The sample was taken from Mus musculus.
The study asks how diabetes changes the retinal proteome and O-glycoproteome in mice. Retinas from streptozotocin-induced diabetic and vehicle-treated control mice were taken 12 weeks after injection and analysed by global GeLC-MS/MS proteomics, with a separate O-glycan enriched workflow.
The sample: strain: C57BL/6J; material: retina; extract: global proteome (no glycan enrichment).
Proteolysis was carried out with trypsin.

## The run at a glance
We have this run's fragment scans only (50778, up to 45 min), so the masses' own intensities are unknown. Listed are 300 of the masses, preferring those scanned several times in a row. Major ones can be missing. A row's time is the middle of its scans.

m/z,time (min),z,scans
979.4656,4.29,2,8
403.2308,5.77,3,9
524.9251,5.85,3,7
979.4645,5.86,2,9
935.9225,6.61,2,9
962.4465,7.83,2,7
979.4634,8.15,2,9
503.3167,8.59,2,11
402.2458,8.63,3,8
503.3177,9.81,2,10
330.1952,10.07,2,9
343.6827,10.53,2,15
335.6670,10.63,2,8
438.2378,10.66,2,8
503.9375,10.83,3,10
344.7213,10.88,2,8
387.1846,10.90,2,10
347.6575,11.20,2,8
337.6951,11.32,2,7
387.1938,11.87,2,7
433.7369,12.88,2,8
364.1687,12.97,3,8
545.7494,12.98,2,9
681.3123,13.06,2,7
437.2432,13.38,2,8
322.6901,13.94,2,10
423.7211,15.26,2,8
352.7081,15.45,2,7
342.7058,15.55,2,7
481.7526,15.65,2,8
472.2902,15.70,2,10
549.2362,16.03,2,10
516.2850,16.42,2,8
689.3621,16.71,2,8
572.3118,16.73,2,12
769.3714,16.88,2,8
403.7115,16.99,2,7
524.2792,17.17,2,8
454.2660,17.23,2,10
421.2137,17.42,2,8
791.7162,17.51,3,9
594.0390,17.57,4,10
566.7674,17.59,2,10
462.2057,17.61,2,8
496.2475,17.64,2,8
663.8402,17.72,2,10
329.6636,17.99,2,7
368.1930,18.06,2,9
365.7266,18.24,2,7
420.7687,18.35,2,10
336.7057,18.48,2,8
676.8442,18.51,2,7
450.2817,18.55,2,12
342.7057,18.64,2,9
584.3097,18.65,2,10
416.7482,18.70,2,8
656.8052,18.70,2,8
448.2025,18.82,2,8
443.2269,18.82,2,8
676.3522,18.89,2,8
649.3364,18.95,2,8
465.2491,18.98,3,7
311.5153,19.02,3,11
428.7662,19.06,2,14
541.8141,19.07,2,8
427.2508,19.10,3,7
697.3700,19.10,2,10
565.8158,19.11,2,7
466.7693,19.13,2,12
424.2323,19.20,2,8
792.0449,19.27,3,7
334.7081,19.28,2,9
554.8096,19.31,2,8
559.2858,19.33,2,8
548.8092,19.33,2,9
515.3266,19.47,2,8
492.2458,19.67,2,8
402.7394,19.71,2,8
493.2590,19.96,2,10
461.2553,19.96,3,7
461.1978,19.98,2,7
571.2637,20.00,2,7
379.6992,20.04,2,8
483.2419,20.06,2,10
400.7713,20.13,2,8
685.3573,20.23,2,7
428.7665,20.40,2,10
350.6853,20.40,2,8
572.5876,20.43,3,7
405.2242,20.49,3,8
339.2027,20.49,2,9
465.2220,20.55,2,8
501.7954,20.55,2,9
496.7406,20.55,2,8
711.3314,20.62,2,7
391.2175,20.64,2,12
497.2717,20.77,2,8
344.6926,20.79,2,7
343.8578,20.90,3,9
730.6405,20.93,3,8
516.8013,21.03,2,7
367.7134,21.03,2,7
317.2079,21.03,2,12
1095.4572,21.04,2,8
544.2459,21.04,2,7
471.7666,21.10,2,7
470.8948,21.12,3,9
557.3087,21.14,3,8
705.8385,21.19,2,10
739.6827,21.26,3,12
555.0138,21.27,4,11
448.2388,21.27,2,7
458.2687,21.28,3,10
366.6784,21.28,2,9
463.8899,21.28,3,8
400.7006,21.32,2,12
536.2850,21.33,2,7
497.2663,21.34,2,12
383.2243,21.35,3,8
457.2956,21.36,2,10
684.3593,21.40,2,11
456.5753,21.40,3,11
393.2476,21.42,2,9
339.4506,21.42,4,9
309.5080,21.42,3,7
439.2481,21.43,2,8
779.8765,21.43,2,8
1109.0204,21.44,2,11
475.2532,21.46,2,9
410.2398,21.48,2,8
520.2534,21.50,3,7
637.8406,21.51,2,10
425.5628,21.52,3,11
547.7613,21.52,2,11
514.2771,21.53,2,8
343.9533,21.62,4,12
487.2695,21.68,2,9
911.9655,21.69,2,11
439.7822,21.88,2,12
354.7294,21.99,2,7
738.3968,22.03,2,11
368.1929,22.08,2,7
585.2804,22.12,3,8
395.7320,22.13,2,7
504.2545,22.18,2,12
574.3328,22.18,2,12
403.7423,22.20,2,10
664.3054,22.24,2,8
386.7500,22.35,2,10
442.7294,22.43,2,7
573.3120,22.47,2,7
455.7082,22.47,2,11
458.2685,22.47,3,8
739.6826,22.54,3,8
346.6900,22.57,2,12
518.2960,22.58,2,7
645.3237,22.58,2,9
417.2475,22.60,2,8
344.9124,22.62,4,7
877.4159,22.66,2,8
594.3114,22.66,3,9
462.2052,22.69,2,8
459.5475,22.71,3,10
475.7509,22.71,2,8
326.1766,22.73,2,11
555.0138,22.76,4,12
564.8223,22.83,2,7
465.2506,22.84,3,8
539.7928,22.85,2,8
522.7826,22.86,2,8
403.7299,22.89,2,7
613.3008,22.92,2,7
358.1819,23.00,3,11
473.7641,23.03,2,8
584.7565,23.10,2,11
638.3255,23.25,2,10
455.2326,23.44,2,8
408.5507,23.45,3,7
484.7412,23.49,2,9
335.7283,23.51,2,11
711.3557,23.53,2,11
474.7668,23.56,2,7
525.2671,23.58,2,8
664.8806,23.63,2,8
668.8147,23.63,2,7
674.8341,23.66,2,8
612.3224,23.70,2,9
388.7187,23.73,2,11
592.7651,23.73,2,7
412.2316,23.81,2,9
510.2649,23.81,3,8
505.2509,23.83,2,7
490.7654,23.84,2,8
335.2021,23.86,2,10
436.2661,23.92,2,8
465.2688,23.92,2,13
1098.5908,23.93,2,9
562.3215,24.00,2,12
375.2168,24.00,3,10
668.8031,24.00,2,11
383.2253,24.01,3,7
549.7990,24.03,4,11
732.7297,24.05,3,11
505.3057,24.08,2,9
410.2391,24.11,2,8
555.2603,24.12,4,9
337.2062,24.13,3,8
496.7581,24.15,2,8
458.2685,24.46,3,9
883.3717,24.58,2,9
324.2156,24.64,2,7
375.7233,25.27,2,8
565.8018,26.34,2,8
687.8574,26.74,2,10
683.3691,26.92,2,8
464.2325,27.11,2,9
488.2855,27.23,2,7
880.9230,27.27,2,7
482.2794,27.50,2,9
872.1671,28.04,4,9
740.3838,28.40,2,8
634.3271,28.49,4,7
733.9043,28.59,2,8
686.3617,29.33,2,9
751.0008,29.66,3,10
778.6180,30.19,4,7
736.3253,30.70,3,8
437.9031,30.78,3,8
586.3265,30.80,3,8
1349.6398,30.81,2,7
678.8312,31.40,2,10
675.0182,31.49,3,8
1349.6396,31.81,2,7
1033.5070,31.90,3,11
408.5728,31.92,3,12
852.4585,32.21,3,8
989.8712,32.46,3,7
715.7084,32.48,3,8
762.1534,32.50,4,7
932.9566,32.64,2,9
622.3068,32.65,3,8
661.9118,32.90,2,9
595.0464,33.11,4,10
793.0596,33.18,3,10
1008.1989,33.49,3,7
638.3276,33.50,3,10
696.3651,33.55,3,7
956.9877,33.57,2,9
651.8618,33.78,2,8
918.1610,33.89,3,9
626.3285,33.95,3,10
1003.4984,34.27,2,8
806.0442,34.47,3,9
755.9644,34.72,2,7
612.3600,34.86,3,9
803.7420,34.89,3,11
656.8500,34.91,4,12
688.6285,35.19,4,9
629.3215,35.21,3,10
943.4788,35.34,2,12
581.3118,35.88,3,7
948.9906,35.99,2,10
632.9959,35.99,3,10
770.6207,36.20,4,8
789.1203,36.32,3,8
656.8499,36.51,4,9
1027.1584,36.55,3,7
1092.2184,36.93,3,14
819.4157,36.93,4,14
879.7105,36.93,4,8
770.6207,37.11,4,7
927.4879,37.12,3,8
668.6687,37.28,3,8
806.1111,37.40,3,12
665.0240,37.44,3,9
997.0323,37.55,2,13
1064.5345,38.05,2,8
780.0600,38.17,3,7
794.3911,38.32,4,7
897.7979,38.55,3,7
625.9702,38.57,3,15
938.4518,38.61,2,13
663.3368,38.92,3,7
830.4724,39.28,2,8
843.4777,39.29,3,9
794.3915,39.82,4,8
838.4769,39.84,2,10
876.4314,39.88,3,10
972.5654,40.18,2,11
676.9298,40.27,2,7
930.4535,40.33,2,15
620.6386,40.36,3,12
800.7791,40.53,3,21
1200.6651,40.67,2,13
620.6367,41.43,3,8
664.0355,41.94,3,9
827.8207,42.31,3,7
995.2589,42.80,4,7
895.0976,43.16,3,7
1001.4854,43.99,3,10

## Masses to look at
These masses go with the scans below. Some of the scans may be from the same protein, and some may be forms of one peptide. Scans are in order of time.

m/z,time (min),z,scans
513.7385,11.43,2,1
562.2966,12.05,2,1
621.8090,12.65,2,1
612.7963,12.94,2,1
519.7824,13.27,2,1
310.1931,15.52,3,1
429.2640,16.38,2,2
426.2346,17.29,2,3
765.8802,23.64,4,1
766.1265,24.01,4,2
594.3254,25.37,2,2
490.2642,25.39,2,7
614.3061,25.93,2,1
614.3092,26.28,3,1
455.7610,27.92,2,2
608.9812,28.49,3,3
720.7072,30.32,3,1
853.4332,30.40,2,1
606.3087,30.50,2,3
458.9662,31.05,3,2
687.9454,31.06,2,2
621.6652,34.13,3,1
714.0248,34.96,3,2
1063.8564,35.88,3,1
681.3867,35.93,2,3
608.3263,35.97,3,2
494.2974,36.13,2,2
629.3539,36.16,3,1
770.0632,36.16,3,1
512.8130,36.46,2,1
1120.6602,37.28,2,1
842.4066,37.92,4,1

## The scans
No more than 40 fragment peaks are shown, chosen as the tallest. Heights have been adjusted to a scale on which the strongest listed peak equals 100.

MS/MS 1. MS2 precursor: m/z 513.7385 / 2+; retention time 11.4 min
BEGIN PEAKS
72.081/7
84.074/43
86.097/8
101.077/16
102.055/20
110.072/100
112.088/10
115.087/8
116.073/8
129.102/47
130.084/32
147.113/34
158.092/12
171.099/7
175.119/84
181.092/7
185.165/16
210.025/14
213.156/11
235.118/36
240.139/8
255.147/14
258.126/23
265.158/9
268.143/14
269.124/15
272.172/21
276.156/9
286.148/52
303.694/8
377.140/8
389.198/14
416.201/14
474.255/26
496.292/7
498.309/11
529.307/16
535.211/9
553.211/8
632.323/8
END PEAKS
What each peak is: E immonium at 102.06 | H immonium at 110.07 | y1-H2O+ at 129.10 | y1-NH3+ at 130.08 | y1+ at 147.11 | b2+ at 235.12 | y2+ at 276.16 | b3-H2O+ at 377.14 | y4+ at 474.26 | b5-H2O+ at 535.21 | y6+ at 632.32
Peptide call: HPC(cam)SAPTEK - 0.99
From: Retinal-specific phospholipid-transporting ATPase ABCA4 (Abca4, O35600)

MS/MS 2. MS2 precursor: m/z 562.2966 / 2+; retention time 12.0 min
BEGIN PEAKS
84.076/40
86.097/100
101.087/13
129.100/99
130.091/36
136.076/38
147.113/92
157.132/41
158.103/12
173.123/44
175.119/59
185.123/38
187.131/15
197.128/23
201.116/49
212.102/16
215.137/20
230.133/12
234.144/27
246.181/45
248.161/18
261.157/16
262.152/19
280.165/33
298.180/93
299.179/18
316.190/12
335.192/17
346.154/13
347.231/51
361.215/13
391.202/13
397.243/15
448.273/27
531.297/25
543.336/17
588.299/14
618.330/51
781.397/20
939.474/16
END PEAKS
What each peak is: L/I immonium at 86.10 | Y immonium at 136.08 | a2+ at 157.13 | y1+ at 175.12 | y7++ at 391.20 | y5+ at 531.30 | y6+ at 618.33 | y7+ at 781.40 | y9+ at 939.47
Peptide call: LAGTYSGGNKR - 0.99
From: Retinal-specific phospholipid-transporting ATPase ABCA4 (Abca4, O35600)

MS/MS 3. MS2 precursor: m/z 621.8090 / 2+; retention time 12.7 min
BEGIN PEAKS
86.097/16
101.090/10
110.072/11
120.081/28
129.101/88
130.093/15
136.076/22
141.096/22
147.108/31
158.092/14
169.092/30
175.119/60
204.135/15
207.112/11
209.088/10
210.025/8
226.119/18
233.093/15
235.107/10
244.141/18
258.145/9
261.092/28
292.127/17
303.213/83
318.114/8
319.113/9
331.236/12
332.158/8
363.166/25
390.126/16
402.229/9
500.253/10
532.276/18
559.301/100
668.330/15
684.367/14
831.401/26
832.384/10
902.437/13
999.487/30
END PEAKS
What each peak is: Y immonium at 136.08 | y1-NH3+ at 158.09 | y1+ at 175.12 | b2-H2O+ at 226.12 | y2+ at 303.21 | internal-PAY at 332.16 | y8++ at 500.25 | y5+ at 668.33 | y6+ at 831.40 | y7+ at 902.44 | y8+ at 999.49
Peptide call: KDPAYSYDKR - 0.99
From: Retinal-specific phospholipid-transporting ATPase ABCA4 (Abca4, O35600)

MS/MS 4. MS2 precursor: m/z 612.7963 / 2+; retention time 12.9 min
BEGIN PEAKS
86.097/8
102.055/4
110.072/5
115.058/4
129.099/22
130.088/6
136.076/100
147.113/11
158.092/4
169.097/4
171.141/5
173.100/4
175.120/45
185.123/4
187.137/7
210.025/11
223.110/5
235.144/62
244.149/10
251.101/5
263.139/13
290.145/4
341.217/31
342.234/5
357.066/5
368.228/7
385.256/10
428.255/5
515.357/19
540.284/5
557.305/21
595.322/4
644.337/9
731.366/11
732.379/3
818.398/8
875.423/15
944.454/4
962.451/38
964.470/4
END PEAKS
What each peak is: Y immonium at 136.08 | y1-NH3+ at 158.09 | internal-PA at 169.10 | y1+ at 175.12 | internal-YS-CO at 223.11 | a2+ at 235.14 | internal-YS at 251.10 | b2+ at 263.14 | y2+ at 290.15 | y5-NH3+ at 540.28 | y5+ at 557.31 | y6+ at 644.34 | y7+ at 731.37 | y8+ at 818.40 | y9+ at 875.42 | y10-H2O+ at 944.45 | y10+ at 962.45
Peptide call: VYSGSSSPAVDR - 0.99
From: Retinal-specific phospholipid-transporting ATPase ABCA4 (Abca4, O35600)

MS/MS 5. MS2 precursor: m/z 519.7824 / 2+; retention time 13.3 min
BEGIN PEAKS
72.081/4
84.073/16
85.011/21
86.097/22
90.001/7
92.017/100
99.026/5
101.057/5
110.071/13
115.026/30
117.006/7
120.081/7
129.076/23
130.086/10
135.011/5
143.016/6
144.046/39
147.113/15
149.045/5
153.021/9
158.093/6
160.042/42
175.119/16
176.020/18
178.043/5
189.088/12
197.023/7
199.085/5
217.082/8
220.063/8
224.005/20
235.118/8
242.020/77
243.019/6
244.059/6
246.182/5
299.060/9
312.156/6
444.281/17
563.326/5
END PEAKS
What each peak is: V immonium at 72.08 | L/I immonium at 86.10 | H immonium at 110.07 | y1-NH3+ at 130.09 | y1+ at 147.11 | a2+ at 189.09 | b2+ at 217.08 | y2+ at 246.18 | b3-H2O+ at 312.16 | y4+ at 444.28 | y5-H2O+ at 563.33
Peptide call: DTLQHPTVK - 0.99
From: Retinal-specific phospholipid-transporting ATPase ABCA4 (Abca4, O35600)

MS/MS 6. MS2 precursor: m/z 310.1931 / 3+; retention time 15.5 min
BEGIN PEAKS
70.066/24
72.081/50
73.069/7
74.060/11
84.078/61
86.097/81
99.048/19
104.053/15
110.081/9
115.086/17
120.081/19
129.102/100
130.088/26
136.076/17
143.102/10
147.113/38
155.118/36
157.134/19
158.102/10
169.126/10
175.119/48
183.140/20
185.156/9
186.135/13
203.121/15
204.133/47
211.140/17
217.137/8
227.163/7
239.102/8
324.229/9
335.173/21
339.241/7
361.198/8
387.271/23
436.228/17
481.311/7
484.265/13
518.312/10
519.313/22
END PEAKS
What each peak is: P immonium at 70.07 | y1++ at 74.06 | L/I immonium at 86.10 | M immonium at 104.05 | a2+ at 115.09 | y1-H2O+ at 129.10 | y1-NH3+ at 130.09 | y1+ at 147.11 | y2+ at 204.13 | internal-PLL at 324.23 | y3+ at 335.17 | internal-KPL at 339.24 | b5+ at 481.31
Peptide call: AAKPLLMGK - 0.99
From: Retinal-specific phospholipid-transporting ATPase ABCA4 (Abca4, O35600)

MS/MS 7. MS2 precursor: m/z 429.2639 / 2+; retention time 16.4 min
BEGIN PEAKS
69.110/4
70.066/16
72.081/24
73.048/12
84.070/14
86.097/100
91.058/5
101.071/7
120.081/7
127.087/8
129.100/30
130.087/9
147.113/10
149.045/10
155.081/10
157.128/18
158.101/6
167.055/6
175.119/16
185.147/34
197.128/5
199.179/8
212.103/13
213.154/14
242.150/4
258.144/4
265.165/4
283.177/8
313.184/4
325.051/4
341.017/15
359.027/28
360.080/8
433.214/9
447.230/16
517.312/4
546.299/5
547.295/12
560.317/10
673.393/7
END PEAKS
What each peak is: L/I immonium at 86.10 | Q immonium at 101.07 | y1+ at 175.12 | y4+ at 447.23 | y5+ at 560.32 | y6+ at 673.39
Peptide call: IAIISQGR - 0.98
From: Retinal-specific phospholipid-transporting ATPase ABCA4 (Abca4, O35600)

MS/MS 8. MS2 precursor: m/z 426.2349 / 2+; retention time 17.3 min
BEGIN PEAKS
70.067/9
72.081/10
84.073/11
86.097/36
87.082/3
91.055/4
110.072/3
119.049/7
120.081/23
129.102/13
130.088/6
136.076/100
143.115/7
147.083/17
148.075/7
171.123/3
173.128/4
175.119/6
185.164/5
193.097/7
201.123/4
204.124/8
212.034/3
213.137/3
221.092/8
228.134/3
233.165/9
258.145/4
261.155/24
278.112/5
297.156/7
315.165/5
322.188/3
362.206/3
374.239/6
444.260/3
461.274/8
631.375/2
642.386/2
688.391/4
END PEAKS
What each peak is: L/I immonium at 86.10 | y1-H2O+ at 129.10 | y1-NH3+ at 130.09 | Y immonium at 136.08 | internal-IS-CO at 173.13 | a2+ at 193.10 | internal-IS at 201.12 | b2+ at 221.09 | internal-GGI at 228.13 | internal-GIS at 258.15 | y3+ at 261.16 | b3+ at 278.11 | internal-GGIS at 315.17 | y4+ at 374.24 | y5+ at 461.27 | y7+ at 631.38 | y8+ at 688.39
Peptide call: YGGISIGGK - 0.99
From: Retinal-specific phospholipid-transporting ATPase ABCA4 (Abca4, O35600)

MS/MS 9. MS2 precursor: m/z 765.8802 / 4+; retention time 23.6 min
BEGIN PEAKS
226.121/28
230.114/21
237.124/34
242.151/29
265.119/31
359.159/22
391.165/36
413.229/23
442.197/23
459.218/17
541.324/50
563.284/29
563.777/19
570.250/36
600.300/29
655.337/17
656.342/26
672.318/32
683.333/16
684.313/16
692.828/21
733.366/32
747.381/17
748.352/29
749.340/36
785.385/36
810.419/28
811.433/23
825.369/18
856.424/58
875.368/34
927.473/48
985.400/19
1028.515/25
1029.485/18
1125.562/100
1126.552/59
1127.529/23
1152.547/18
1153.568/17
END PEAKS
What each peak is: internal-PAG at 226.12 | b2+ at 242.15 | internal-TQE at 359.16 | y3+ at 413.23 | internal-PAGSE at 442.20 | y4+ at 541.32 | y10++ at 563.28 | internal-PAGSEQ at 570.25 | b5+ at 600.30 | y5+ at 656.34 | y13-H2O++ at 683.33 | y6+ at 785.39 | y7+ at 856.42 | y8+ at 927.47 | y9+ at 1028.52 | y10+ at 1125.56
Peptide call: LQTQEPLPAGSEQLANGSNPTAAEDKHTR - 0.90
From: Retinal-specific phospholipid-transporting ATPase ABCA4 (Abca4, O35600)

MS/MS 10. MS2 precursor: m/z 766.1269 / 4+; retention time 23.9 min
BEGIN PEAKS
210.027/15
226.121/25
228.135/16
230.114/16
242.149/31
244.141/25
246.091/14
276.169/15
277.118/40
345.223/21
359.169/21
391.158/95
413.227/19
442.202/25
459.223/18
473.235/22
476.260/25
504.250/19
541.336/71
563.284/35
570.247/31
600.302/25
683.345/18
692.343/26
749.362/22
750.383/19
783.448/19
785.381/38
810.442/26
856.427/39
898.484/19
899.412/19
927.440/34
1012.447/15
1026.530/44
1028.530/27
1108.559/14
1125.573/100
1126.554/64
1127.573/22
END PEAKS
What each peak is: internal-PAG at 226.12 | b2+ at 242.15 | y2+ at 276.17 | y3+ at 413.23 | y10++ at 563.28 | b5+ at 600.30 | y13-H2O++ at 683.35 | y13++ at 692.34 | y6+ at 785.38 | b7+ at 810.44 | y7+ at 856.43 | y9+ at 1028.53 | y10-NH3+ at 1108.56 | y10+ at 1125.57 | y22++ at 1126.55
Peptide call: LQTQEPLPAGSEQLAN(deam)GSNPTAAEDKHTR - 0.40; LQTQEPLPAGSEQ(deam)LANGSNPTAAEDKHTR - 0.40; LQTQEPLPAGSEQLANGSNPTAAEDKHTR at M+1 - 0.05
From: Retinal-specific phospholipid-transporting ATPase ABCA4 (Abca4, O35600)

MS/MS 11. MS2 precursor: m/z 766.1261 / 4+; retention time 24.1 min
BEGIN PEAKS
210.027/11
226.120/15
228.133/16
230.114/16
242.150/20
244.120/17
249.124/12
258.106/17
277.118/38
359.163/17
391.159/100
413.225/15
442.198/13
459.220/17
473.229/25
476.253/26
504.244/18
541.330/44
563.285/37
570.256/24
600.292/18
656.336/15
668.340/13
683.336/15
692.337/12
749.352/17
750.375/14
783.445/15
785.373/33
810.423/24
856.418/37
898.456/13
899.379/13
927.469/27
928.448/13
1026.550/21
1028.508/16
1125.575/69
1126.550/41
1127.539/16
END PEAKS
Relative to scan 9, this peptide measures about 0.98 Da heavier. Shared peaks include scan 9's y3+, y4+, y5+, y7+, y8+, y9+, y10+ and y10++.
What each peak is: internal-PAG at 226.12 | internal-QT at 230.11 | b2+ at 242.15 | internal-QE at 258.11 | y3+ at 413.23 | y4+ at 541.33 | y10++ at 563.29 | internal-PAGSEQ at 570.26 | b5+ at 600.29 | y5+ at 656.34 | y13-H2O++ at 683.34 | y13++ at 692.34 | y15++ at 785.37 | b7+ at 810.42 | y7+ at 856.42 | y8+ at 927.47 | y9+ at 1028.51 | y10+ at 1125.58 | y22++ at 1126.55
Peptide call: LQTQEPLPAGSEQLAN(deam)GSNPTAAEDKHTR - 0.50; LQTQEPLPAGSEQ(deam)LANGSNPTAAEDKHTR - 0.10
From: Retinal-specific phospholipid-transporting ATPase ABCA4 (Abca4, O35600), if the peptide is right

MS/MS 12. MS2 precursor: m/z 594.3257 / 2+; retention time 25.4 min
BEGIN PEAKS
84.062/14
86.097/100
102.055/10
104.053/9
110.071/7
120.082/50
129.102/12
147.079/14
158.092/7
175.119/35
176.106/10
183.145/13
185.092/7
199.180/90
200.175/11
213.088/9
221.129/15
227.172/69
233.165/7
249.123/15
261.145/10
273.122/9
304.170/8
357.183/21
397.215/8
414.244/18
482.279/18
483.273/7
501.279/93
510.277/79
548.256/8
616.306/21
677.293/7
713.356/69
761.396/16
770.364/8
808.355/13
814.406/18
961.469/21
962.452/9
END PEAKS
What each peak is: L/I immonium at 86.10 | F immonium at 120.08 | y1-NH3+ at 158.09 | y1+ at 175.12 | internal-SP at 185.09 | a2+ at 199.18 | internal-PD at 213.09 | internal-FT-CO at 221.13 | b2+ at 227.17 | internal-FT at 249.12 | y7++ at 357.18 | y4-NH3+ at 397.22 | y4+ at 414.24 | y5-H2O+ at 483.27 | y5+ at 501.28 | y6+ at 616.31 | y7+ at 713.36 | y8+ at 814.41 | y9+ at 961.47
Peptide call: ILFTPDSPAAR - 0.99
From: Retinal-specific phospholipid-transporting ATPase ABCA4 (Abca4, O35600)

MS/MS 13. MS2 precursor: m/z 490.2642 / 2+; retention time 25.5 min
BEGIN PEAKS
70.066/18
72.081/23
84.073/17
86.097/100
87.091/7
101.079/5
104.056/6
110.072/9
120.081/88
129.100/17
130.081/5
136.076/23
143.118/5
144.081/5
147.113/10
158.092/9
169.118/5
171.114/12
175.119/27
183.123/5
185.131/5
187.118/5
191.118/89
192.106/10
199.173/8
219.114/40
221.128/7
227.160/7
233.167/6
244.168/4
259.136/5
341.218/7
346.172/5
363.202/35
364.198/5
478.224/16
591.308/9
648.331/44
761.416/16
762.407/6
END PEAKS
What each peak is: L/I immonium at 86.10 | F immonium at 120.08 | internal-LG-CO at 143.12 | y1-NH3+ at 158.09 | internal-LG at 171.11 | y1+ at 175.12 | a2+ at 191.12 | b2+ at 219.11 | y2-NH3+ at 259.14 | y3-NH3+ at 346.17 | y3+ at 363.20 | y4+ at 478.22 | y5+ at 591.31 | y6+ at 648.33 | y7+ at 761.42
Peptide call: AFLGIDSTR - 0.99
From: Retinal-specific phospholipid-transporting ATPase ABCA4 (Abca4, O35600)

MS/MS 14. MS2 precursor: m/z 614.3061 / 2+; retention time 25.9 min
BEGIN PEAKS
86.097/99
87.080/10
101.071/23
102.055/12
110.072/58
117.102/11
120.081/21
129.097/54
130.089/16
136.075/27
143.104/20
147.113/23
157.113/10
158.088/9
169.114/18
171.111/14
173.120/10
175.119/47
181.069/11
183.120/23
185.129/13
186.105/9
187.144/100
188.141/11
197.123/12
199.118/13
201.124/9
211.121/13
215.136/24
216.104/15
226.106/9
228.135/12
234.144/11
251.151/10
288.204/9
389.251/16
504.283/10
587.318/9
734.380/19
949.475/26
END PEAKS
What each peak is: L/I immonium at 86.10 | Q immonium at 101.07 | F immonium at 120.08 | y1+ at 175.12 | a2+ at 187.14 | b2+ at 215.14 | y2+ at 288.20 | y3+ at 389.25 | y4+ at 504.28 | y5-CH4SO+ at 587.32 | y6-CH4SO+ at 734.38 | y8-CH4SO+ at 949.48
Peptide call: TLSQFM(ox)DTLR - 0.99
From: Retinal-specific phospholipid-transporting ATPase ABCA4 (Abca4, O35600)

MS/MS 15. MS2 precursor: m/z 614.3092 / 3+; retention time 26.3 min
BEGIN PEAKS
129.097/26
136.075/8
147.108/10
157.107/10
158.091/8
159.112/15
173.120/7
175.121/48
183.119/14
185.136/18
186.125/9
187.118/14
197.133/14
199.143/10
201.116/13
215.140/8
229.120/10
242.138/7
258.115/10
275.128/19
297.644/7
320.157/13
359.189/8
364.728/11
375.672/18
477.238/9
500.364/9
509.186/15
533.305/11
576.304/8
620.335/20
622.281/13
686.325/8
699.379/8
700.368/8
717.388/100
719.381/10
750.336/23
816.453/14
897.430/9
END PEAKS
What each peak is: y1-H2O+ at 157.11 | y1-NH3+ at 158.09 | y1+ at 175.12 | b2+ at 275.13 | b6++ at 375.67 | b4+ at 509.19 | y5+ at 533.31 | y6+ at 620.34 | b5+ at 622.28 | y7-H2O+ at 699.38 | y7-NH3+ at 700.37 | y7+ at 717.39 | b6+ at 750.34 | y8+ at 816.45
Peptide call: HHSM(ox)LQFQVPSSSLAR - 0.99
From: Retinal-specific phospholipid-transporting ATPase ABCA4 (Abca4, O35600)

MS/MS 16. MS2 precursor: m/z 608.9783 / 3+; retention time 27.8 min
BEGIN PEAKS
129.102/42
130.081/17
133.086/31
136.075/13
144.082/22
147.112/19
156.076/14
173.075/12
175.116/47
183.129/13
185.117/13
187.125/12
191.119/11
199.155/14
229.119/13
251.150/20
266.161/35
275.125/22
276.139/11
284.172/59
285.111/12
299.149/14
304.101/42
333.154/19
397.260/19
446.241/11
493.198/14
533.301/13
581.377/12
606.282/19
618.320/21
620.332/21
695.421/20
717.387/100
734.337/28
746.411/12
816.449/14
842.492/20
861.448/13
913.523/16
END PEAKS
Relative to scan 15, the neutral mass is about 15.99 Da lighter. Shared peaks include scan 15's b2+, y1+, y5+, y6+, y7+ and y8+. Shifted by that mass: scan 15's b4+ to 493.20, b5+ to 606.28, b6+ to 734.34.
What each peak is: y1+ at 175.12 | b2+ at 275.13 | b4+ at 493.20 | y5+ at 533.30 | b5+ at 606.28 | y6+ at 620.33 | y7+ at 717.39 | b6+ at 734.34 | y8+ at 816.45
Peptide call: HHSMLQFQVPSSSLAR - 0.99
From: Retinal-specific phospholipid-transporting ATPase ABCA4 (Abca4, O35600)

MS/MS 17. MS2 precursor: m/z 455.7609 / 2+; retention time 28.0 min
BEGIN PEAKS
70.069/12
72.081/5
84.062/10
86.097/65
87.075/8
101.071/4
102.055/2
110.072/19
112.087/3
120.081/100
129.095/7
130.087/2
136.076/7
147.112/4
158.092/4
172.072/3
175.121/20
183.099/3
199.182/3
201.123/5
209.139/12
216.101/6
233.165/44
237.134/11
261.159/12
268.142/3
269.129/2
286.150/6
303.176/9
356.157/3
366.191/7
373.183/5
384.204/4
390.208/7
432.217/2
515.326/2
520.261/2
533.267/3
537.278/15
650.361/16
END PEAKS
What each peak is: L/I immonium at 86.10 | Q immonium at 101.07 | R-NH3 immonium at 112.09 | F immonium at 120.08 | y1-NH3+ at 158.09 | y1+ at 175.12 | a2+ at 233.17 | b2+ at 261.16 | y2-NH3+ at 286.15 | y2+ at 303.18 | y3-NH3+ at 373.18 | y3+ at 390.21 | y4+ at 537.28 | y5+ at 650.36
Peptide call: FIIFSQR - 0.99
From: Retinal-specific phospholipid-transporting ATPase ABCA4 (Abca4, O35600)

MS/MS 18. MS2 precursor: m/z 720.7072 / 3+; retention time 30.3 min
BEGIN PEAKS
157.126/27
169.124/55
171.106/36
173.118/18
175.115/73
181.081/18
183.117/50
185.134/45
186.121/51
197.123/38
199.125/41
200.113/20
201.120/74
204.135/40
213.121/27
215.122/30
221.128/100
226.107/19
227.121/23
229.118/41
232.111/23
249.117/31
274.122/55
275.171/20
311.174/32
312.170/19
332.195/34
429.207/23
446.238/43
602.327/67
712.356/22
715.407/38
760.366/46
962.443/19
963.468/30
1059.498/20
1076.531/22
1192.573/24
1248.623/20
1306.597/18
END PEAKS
What each peak is: y2+ at 204.14 | b2+ at 274.12 | y3+ at 275.17 | y4+ at 332.20 | y5-NH3+ at 429.21 | y5+ at 446.24 | y7+ at 602.33 | y8+ at 715.41
Peptide call: LC(cam)VGVRPGEC(cam)FGLLGVNGAGK - 0.90
From: Retinal-specific phospholipid-transporting ATPase ABCA4 (Abca4, O35600)

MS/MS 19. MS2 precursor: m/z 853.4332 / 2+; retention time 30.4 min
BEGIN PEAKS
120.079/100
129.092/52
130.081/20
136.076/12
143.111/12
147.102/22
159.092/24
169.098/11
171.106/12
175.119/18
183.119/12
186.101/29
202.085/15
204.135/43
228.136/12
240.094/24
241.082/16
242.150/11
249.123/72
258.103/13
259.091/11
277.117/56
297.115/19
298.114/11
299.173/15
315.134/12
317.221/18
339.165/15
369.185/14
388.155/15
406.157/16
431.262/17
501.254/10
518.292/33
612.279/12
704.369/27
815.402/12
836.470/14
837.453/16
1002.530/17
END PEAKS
What each peak is: F immonium at 120.08 | W immonium at 159.09 | y2+ at 204.14 | internal-EE-H2O at 241.08 | internal-LQ at 242.15 | a2+ at 249.12 | internal-EE at 259.09 | b2+ at 277.12 | y3+ at 317.22 | b3-H2O+ at 388.16 | b3+ at 406.16 | y4+ at 431.26 | y5+ at 518.29 | y6+ at 704.37 | y7-NH3+ at 815.40 | y9+ at 1002.53
Peptide call: FEEQGLGLQWSNIGK - 0.99
From: Retinal-specific phospholipid-transporting ATPase ABCA4 (Abca4, O35600)

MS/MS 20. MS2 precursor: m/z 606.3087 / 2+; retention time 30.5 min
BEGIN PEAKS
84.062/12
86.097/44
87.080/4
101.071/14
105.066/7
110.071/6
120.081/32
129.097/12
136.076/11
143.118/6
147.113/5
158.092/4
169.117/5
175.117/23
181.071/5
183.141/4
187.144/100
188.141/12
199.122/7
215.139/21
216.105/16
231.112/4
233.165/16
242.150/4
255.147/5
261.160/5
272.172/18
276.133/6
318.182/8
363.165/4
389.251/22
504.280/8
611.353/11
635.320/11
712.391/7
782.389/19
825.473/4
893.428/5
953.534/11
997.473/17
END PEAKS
Relative to scan 14, this peptide measures about 15.99 Da lighter. The peaks in common include scan 14's b2+, y1+, y3+ and y4+.
What each peak is: L/I immonium at 86.10 | Q immonium at 101.07 | F immonium at 120.08 | y1-NH3+ at 158.09 | y1+ at 175.12 | a2+ at 187.14 | b2+ at 215.14 | internal-QF at 276.13 | internal-SQF at 363.17 | y3+ at 389.25 | y4+ at 504.28 | y5+ at 635.32 | y6+ at 782.39 | y7-NH3+ at 893.43 | y8+ at 997.47
Peptide call: TLSQFMDTLR - 0.99
From: Retinal-specific phospholipid-transporting ATPase ABCA4 (Abca4, O35600)

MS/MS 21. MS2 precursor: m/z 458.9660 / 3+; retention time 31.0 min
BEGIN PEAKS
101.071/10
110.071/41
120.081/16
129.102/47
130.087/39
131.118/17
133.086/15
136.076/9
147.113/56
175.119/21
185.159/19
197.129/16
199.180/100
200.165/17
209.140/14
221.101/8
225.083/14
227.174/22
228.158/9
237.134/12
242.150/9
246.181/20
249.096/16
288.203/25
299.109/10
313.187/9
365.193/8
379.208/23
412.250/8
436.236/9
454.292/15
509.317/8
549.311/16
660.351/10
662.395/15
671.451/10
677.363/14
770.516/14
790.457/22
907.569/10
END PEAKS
What each peak is: Q immonium at 101.07 | H immonium at 110.07 | y1-H2O+ at 129.10 | y1-NH3+ at 130.09 | y1+ at 147.11 | a2+ at 199.18 | internal-HV-CO at 209.14 | b2+ at 227.17 | internal-HV at 237.13 | internal-LQ at 242.15 | y2+ at 246.18 | internal-QAL at 313.19 | internal-QHV at 365.19 | internal-LQH at 379.21 | y8++ at 454.29 | y6+ at 671.45 | y7+ at 770.52 | y8+ at 907.57
Peptide call: LILQHVQALLVK - 0.99
From: Retinal-specific phospholipid-transporting ATPase ABCA4 (Abca4, O35600)

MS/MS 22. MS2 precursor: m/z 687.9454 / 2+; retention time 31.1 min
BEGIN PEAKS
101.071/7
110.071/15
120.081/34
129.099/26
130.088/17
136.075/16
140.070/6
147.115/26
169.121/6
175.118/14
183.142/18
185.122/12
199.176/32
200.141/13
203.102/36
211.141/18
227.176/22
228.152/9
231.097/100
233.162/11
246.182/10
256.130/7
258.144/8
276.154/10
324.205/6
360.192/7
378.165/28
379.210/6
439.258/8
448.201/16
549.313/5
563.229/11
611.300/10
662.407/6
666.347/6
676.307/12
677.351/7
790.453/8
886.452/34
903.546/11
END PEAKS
The same neutral mass as scan 21, in a different charge state and at about the same time. The peaks in common include scan 21's b2+, y1+ and y2+.
What each peak is: Q immonium at 101.07 | H immonium at 110.07 | y1-NH3+ at 130.09 | y1+ at 147.12 | b2+ at 227.18 | y2+ at 246.18 | b8+ at 903.55
Peptide call: LILQHVQALLVK - 0.90
From: Retinal-specific phospholipid-transporting ATPase ABCA4 (Abca4, O35600)
Probable second peptide in the scan: TEFIPLLDGDEK (2+, m/z 688.85): b2+ at 231.10 | y2+ at 276.15 | b3+ at 378.17 | y4+ at 448.20 | y5+ at 563.23 | y8+ at 886.45

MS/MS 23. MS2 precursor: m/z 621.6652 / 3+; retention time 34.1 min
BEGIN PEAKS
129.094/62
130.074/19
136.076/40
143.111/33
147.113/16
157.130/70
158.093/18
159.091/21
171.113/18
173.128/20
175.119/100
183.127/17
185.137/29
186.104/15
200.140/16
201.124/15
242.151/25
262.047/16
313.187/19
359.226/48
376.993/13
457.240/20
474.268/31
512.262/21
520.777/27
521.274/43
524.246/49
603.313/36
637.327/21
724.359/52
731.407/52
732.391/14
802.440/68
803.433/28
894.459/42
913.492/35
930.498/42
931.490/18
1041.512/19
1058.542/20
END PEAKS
What each peak is: Y immonium at 136.08 | y1-NH3+ at 158.09 | W immonium at 159.09 | b2+ at 171.11 | y1+ at 175.12 | y4+ at 524.25 | y11-NH3++ at 603.31 | y5+ at 637.33 | y6+ at 724.36 | y8+ at 894.46
Peptide call: VANWGIQSLGLSLYADR - 0.90
From: Retinal-specific phospholipid-transporting ATPase ABCA4 (Abca4, O35600)

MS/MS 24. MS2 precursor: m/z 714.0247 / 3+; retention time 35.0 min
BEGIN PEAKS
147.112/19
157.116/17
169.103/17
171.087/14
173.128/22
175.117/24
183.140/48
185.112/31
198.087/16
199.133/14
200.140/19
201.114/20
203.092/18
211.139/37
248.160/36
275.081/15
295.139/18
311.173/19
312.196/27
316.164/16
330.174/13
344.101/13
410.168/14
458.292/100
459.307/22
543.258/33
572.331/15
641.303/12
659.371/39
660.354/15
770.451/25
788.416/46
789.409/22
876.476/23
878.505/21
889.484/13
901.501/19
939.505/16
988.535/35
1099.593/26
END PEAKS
What each peak is: y1+ at 147.11 | y2+ at 248.16 | y4+ at 458.29 | y5+ at 572.33 | y6+ at 659.37 | y7+ at 788.42 | y8+ at 901.50 | y9+ at 988.54
Peptide call: TTSFC(cam)NSLIQSLESNPLTK - 0.90
From: Retinal-specific phospholipid-transporting ATPase ABCA4 (Abca4, O35600)

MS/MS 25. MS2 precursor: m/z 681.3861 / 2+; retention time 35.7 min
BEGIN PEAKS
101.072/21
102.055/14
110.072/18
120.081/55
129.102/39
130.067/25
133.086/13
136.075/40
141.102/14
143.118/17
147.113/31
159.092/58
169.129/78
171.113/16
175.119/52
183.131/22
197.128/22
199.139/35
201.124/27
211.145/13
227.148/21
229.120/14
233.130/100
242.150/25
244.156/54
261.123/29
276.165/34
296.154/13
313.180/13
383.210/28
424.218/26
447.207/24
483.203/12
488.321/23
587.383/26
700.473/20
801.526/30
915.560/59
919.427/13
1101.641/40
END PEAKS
What each peak is: W immonium at 159.09 | y1+ at 175.12 | b2-CH4SO+ at 197.13 | a2+ at 233.13 | b2+ at 261.12 | b3-CH4SO+ at 383.21 | b3+ at 447.21 | y4+ at 488.32 | y5+ at 587.38 | y6+ at 700.47 | y7+ at 801.53 | y8+ at 915.56 | y9+ at 1101.64
Peptide call: M(ox)LWNTIVSIIR - 0.99
From: Retinal-specific phospholipid-transporting ATPase ABCA4 (Abca4, O35600)

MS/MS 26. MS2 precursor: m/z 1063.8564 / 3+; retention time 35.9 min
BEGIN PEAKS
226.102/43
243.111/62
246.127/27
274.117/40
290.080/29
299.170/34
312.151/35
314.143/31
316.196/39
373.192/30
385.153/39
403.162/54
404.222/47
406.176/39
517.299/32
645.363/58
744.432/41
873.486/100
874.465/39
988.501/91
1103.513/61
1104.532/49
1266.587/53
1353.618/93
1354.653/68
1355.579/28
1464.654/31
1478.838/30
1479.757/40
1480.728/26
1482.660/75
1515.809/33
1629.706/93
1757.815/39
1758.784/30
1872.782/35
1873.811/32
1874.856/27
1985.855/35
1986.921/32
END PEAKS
What each peak is: internal-C(cam)L-CO at 246.13 | internal-C(cam)L at 274.12 | internal-EC(cam) at 290.08 | b3+ at 299.17 | internal-ANQ at 314.14 | internal-LEC(cam)-H2O at 385.15 | internal-LEC(cam) at 403.16 | y3+ at 404.22 | y4+ at 517.30 | y5+ at 645.36 | y6+ at 744.43 | y8+ at 988.50 | y9+ at 1103.51 | y10+ at 1266.59 | y11+ at 1353.62 | y12-H2O+ at 1464.65 | y12+ at 1482.66 | y14+ at 1757.82
Peptide call: LANQYLEC(cam)LVLDKFESYDDEVQLTQR - 0.90
From: Retinal-specific phospholipid-transporting ATPase ABCA4 (Abca4, O35600)

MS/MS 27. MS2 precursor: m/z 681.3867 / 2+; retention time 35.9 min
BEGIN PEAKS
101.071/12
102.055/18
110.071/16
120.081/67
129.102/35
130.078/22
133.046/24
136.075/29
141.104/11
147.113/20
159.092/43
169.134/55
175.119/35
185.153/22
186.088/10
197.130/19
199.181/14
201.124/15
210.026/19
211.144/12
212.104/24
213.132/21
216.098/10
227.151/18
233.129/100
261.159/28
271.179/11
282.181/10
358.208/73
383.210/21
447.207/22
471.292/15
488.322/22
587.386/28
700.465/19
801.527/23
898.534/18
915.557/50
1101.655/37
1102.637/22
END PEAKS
Same precursor as scan 25 and at about the same time. Shared peaks include that scan's b3+, y1+, y4+, y5+, y6+, y7+, y8+ and y9+.
What each peak is: W immonium at 159.09 | y1+ at 175.12 | b2-CH4SO+ at 197.13 | a2+ at 233.13 | y2-NH3+ at 271.18 | b3-CH4SO+ at 383.21 | b3+ at 447.21 | y4-NH3+ at 471.29 | y4+ at 488.32 | y5+ at 587.39 | y6+ at 700.47 | y7+ at 801.53 | y8-NH3+ at 898.53 | y8+ at 915.56 | y9+ at 1101.66
Peptide call: M(ox)LWNTIVSIIR - 0.99
From: Retinal-specific phospholipid-transporting ATPase ABCA4 (Abca4, O35600)

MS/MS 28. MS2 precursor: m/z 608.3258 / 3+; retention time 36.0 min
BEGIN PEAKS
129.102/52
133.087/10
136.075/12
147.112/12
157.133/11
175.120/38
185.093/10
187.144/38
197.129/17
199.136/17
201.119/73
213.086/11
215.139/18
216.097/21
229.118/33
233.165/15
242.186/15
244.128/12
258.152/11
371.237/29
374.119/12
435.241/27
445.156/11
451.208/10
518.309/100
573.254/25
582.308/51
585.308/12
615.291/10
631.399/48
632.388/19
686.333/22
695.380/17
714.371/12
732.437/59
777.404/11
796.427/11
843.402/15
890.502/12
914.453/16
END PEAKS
What each peak is: y1+ at 175.12 | b2+ at 229.12 | internal-DEE at 374.12 | y3+ at 435.24 | internal-DEEA at 445.16 | y4-CH4SO+ at 518.31 | y4+ at 582.31 | y5-CH4SO+ at 631.40 | y5+ at 695.38 | b6+ at 714.37 | y6-CH4SO+ at 732.44 | y6+ at 796.43 | b7+ at 843.40 | b8+ at 914.45
Peptide call: DILKDEEALTLFLM(ox)R - 0.99
From: Retinal-specific phospholipid-transporting ATPase ABCA4 (Abca4, O35600)

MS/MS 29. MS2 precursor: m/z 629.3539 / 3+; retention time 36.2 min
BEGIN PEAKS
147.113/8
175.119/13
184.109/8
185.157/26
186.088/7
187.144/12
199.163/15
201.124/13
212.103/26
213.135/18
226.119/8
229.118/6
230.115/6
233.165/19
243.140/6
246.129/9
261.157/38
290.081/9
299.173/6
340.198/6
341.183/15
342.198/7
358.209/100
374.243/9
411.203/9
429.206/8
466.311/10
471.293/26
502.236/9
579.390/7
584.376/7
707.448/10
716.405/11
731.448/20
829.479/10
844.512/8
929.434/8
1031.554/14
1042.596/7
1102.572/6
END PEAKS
What each peak is: y1+ at 147.11 | internal-PN-CO at 184.11 | internal-GQ at 186.09 | internal-VE-CO at 201.12 | internal-PN at 212.10 | internal-VE at 229.12 | y2+ at 261.16 | internal-EC(cam) at 290.08 | internal-IGQ at 299.17 | y3-H2O+ at 340.20 | y3-NH3+ at 341.18 | b3+ at 342.20 | y3+ at 358.21 | internal-LIF at 374.24 | y4+ at 471.29 | b4+ at 502.24 | y5+ at 584.38 | y6+ at 731.45 | b8+ at 929.43
Peptide call: LVEC(cam)IGQELIFLLPNK - 0.99
From: Retinal-specific phospholipid-transporting ATPase ABCA4 (Abca4, O35600)

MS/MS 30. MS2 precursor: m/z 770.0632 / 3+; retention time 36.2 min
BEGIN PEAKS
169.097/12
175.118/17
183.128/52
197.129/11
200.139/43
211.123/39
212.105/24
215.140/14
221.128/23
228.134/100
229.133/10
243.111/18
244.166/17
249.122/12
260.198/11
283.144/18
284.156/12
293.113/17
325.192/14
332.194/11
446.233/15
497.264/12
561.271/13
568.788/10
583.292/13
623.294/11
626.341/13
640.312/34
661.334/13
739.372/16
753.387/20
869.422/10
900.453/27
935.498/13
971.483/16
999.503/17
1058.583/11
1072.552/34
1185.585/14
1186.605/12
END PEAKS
What each peak is: a2+ at 200.14 | b2+ at 228.13 | y4+ at 332.19 | y5+ at 446.23 | y6+ at 583.29 | y7-NH3+ at 623.29 | y7+ at 640.31 | y8+ at 753.39 | y9+ at 900.45 | y10+ at 971.48 | y11+ at 1072.55
Peptide call: LNITFYENQITAFLGHNGAGK - 0.90
From: Retinal-specific phospholipid-transporting ATPase ABCA4 (Abca4, O35600)

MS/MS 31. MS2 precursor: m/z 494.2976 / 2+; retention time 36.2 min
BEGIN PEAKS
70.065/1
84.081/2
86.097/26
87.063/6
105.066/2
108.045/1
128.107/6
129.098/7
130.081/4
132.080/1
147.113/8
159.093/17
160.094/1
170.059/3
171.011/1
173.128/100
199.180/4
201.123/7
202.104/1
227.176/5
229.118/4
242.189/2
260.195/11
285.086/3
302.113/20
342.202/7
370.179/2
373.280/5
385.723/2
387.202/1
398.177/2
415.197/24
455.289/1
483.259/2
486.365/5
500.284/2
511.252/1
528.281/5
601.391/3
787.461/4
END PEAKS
What each peak is: K-NH3 immonium at 84.08 | L/I immonium at 86.10 | y1+ at 147.11 | W immonium at 159.09 | W immonium iso1 at 160.09 | a2+ at 173.13 | internal-LL-CO at 199.18 | b2+ at 201.12 | internal-LL at 227.18 | internal-DL at 229.12 | y2+ at 260.20 | internal-WD at 302.11 | internal-DLL at 342.20 | y3+ at 373.28 | y6-NH3++ at 385.72 | b3+ at 387.20 | internal-IWD at 415.20 | internal-DLLL at 455.29 | y4+ at 486.37 | internal-IWDL at 528.28 | y5+ at 601.39
Peptide call: SIWDLLLK - 0.95
From: Retinal-specific phospholipid-transporting ATPase ABCA4 (Abca4, O35600) (or a close relative)

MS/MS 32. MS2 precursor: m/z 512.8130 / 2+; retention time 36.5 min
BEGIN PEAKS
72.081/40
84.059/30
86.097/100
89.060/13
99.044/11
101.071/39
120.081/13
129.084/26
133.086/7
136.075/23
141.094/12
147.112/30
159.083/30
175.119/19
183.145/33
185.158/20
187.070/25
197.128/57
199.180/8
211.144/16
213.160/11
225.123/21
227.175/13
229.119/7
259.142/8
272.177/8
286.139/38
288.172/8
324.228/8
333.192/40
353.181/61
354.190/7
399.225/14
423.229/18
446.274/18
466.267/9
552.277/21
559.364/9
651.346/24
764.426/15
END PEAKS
What each peak is: L/I immonium at 86.10 | Q immonium at 101.07 | y1+ at 147.11 | a2+ at 197.13 | b2+ at 225.12 | y2+ at 333.19 | b3+ at 353.18 | y3+ at 446.27 | b4+ at 466.27 | y4+ at 559.36
Peptide call: (pyro)-QIQLLLWK - 0.98
From: Retinal-specific phospholipid-transporting ATPase ABCA4 (Abca4, O35600) (or a close relative)
Probable second peptide in the scan: DAVIYPILVEFTR (3+, m/z 512.62): y1+ at 175.12 | b2+ at 187.07 | b3+ at 286.14 | b4+ at 399.23 | y4+ at 552.28 | y5+ at 651.35 | y6+ at 764.43

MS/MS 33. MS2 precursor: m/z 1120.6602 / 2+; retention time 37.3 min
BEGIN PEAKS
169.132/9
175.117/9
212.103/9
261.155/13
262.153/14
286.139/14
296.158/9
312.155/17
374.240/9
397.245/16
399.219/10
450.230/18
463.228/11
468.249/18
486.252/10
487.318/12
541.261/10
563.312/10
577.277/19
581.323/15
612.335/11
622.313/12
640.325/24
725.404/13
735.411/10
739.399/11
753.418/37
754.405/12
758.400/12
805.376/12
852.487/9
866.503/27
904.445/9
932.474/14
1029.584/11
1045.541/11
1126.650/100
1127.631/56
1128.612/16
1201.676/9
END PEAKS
What each peak is: y3+ at 261.16 | b3-H2O+ at 286.14 | internal-PPT at 296.16 | y4+ at 374.24 | b4-H2O+ at 399.22 | b5-H2O+ at 486.25 | y5+ at 487.32 | internal-PPTSGT at 541.26 | y11+ at 1029.58 | y12+ at 1126.65
Peptide call: TTTLSILTGLLPPTSGTVLIGGK - 0.60
From: Retinal-specific phospholipid-transporting ATPase ABCA4 (Abca4, O35600), if the peptide is right

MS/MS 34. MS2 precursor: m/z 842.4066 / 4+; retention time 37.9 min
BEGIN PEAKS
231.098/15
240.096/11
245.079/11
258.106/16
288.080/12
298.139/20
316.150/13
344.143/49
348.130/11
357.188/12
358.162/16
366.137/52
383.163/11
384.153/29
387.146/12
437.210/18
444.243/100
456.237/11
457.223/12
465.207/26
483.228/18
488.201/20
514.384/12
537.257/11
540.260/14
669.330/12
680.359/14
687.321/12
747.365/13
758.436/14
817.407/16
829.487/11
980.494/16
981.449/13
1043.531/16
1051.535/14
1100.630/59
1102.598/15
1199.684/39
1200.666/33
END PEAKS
What each peak is: internal-DGD at 288.08 | internal-PEA at 298.14 | a3+ at 316.15 | b3+ at 344.14 | internal-DEI at 358.16 | internal-EEQ at 387.15 | y4+ at 444.24 | b4+ at 457.22 | internal-VYHH at 537.26 | b5-H2O+ at 540.26 | y6+ at 680.36 | b6+ at 687.32 | y8+ at 980.49
Peptide call: VDEITEEQVLDGDVQELM(ox)DLVYHHVPEAK - 0.60
From: Retinal-specific phospholipid-transporting ATPase ABCA4 (Abca4, O35600), if the peptide is right

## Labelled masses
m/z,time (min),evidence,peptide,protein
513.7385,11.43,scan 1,HPC(cam)SAPTEK,Abca4
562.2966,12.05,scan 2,LAGTYSGGNKR,Abca4
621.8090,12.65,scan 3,KDPAYSYDKR,Abca4
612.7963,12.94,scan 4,VYSGSSSPAVDR,Abca4
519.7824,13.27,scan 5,DTLQHPTVK,Abca4
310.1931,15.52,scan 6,AAKPLLMGK,Abca4
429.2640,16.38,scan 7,IAIISQGR,Abca4
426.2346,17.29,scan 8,YGGISIGGK,Abca4
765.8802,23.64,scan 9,LQTQEPLPAGSEQLANGSNPTAAEDKHTR,Abca4
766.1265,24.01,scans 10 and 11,LQTQEPLPAGSEQLAN(deam)GSNPTAAEDKHTR (uncertain),"Abca4, if the peptide is right"
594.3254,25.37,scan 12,ILFTPDSPAAR,Abca4
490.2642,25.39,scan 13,AFLGIDSTR,Abca4
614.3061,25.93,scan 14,TLSQFM(ox)DTLR,Abca4
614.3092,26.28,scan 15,HHSM(ox)LQFQVPSSSLAR,Abca4
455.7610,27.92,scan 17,FIIFSQR,Abca4
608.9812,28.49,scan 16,HHSMLQFQVPSSSLAR,Abca4
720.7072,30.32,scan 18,LC(cam)VGVRPGEC(cam)FGLLGVNGAGK,Abca4
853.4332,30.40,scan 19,FEEQGLGLQWSNIGK,Abca4
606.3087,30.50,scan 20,TLSQFMDTLR,Abca4
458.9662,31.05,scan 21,LILQHVQALLVK,Abca4
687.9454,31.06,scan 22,LILQHVQALLVK,Abca4
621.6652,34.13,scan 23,VANWGIQSLGLSLYADR,Abca4
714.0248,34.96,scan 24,TTSFC(cam)NSLIQSLESNPLTK,Abca4
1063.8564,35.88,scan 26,LANQYLEC(cam)LVLDKFESYDDEVQLTQR,Abca4
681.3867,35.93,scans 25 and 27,M(ox)LWNTIVSIIR,Abca4
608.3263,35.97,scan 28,DILKDEEALTLFLM(ox)R,Abca4
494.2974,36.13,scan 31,SIWDLLLK,Abca4 (or a close relative)
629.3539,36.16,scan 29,LVEC(cam)IGQELIFLLPNK,Abca4
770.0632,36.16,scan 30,LNITFYENQITAFLGHNGAGK,Abca4
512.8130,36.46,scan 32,(pyro)-QIQLLLWK,Abca4 (or a close relative)
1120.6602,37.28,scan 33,TTTLSILTGLLPPTSGTVLIGGK (uncertain),"Abca4, if the peptide is right"
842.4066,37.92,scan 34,VDEITEEQVLDGDVQELM(ox)DLVYHHVPEAK (uncertain),"Abca4, if the peptide is right"

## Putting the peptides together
- Scans 1, 2, 3, 4, 5, 6, 7, 8, 9, 10, 12, 13, 14, 15, 16, 17, 18, 19, 20, 21, 22, 23, 24, 25, 26, 27, 28, 29, 30, 31 and 32: 26 peptides of Retinal-specific phospholipid-transporting ATPase ABCA4 (Abca4, O35600). These scans cover residues 6-13, 131-140, 155-169, 213-219, 347-384, 389-408, 453-461, 512-537, 812-826, 949-969, 1099-1106, 1130-1137, 1221-1236, 1301-1309, 1349-1360, 1556-1564, 1945-1977, 2049-2076, 2107-2117, 2201-2216 and 2279-2307 of its 2310 residues. 2 of the peptides could also come from a close relative. Scans 11, 33 and 34 may belong here too.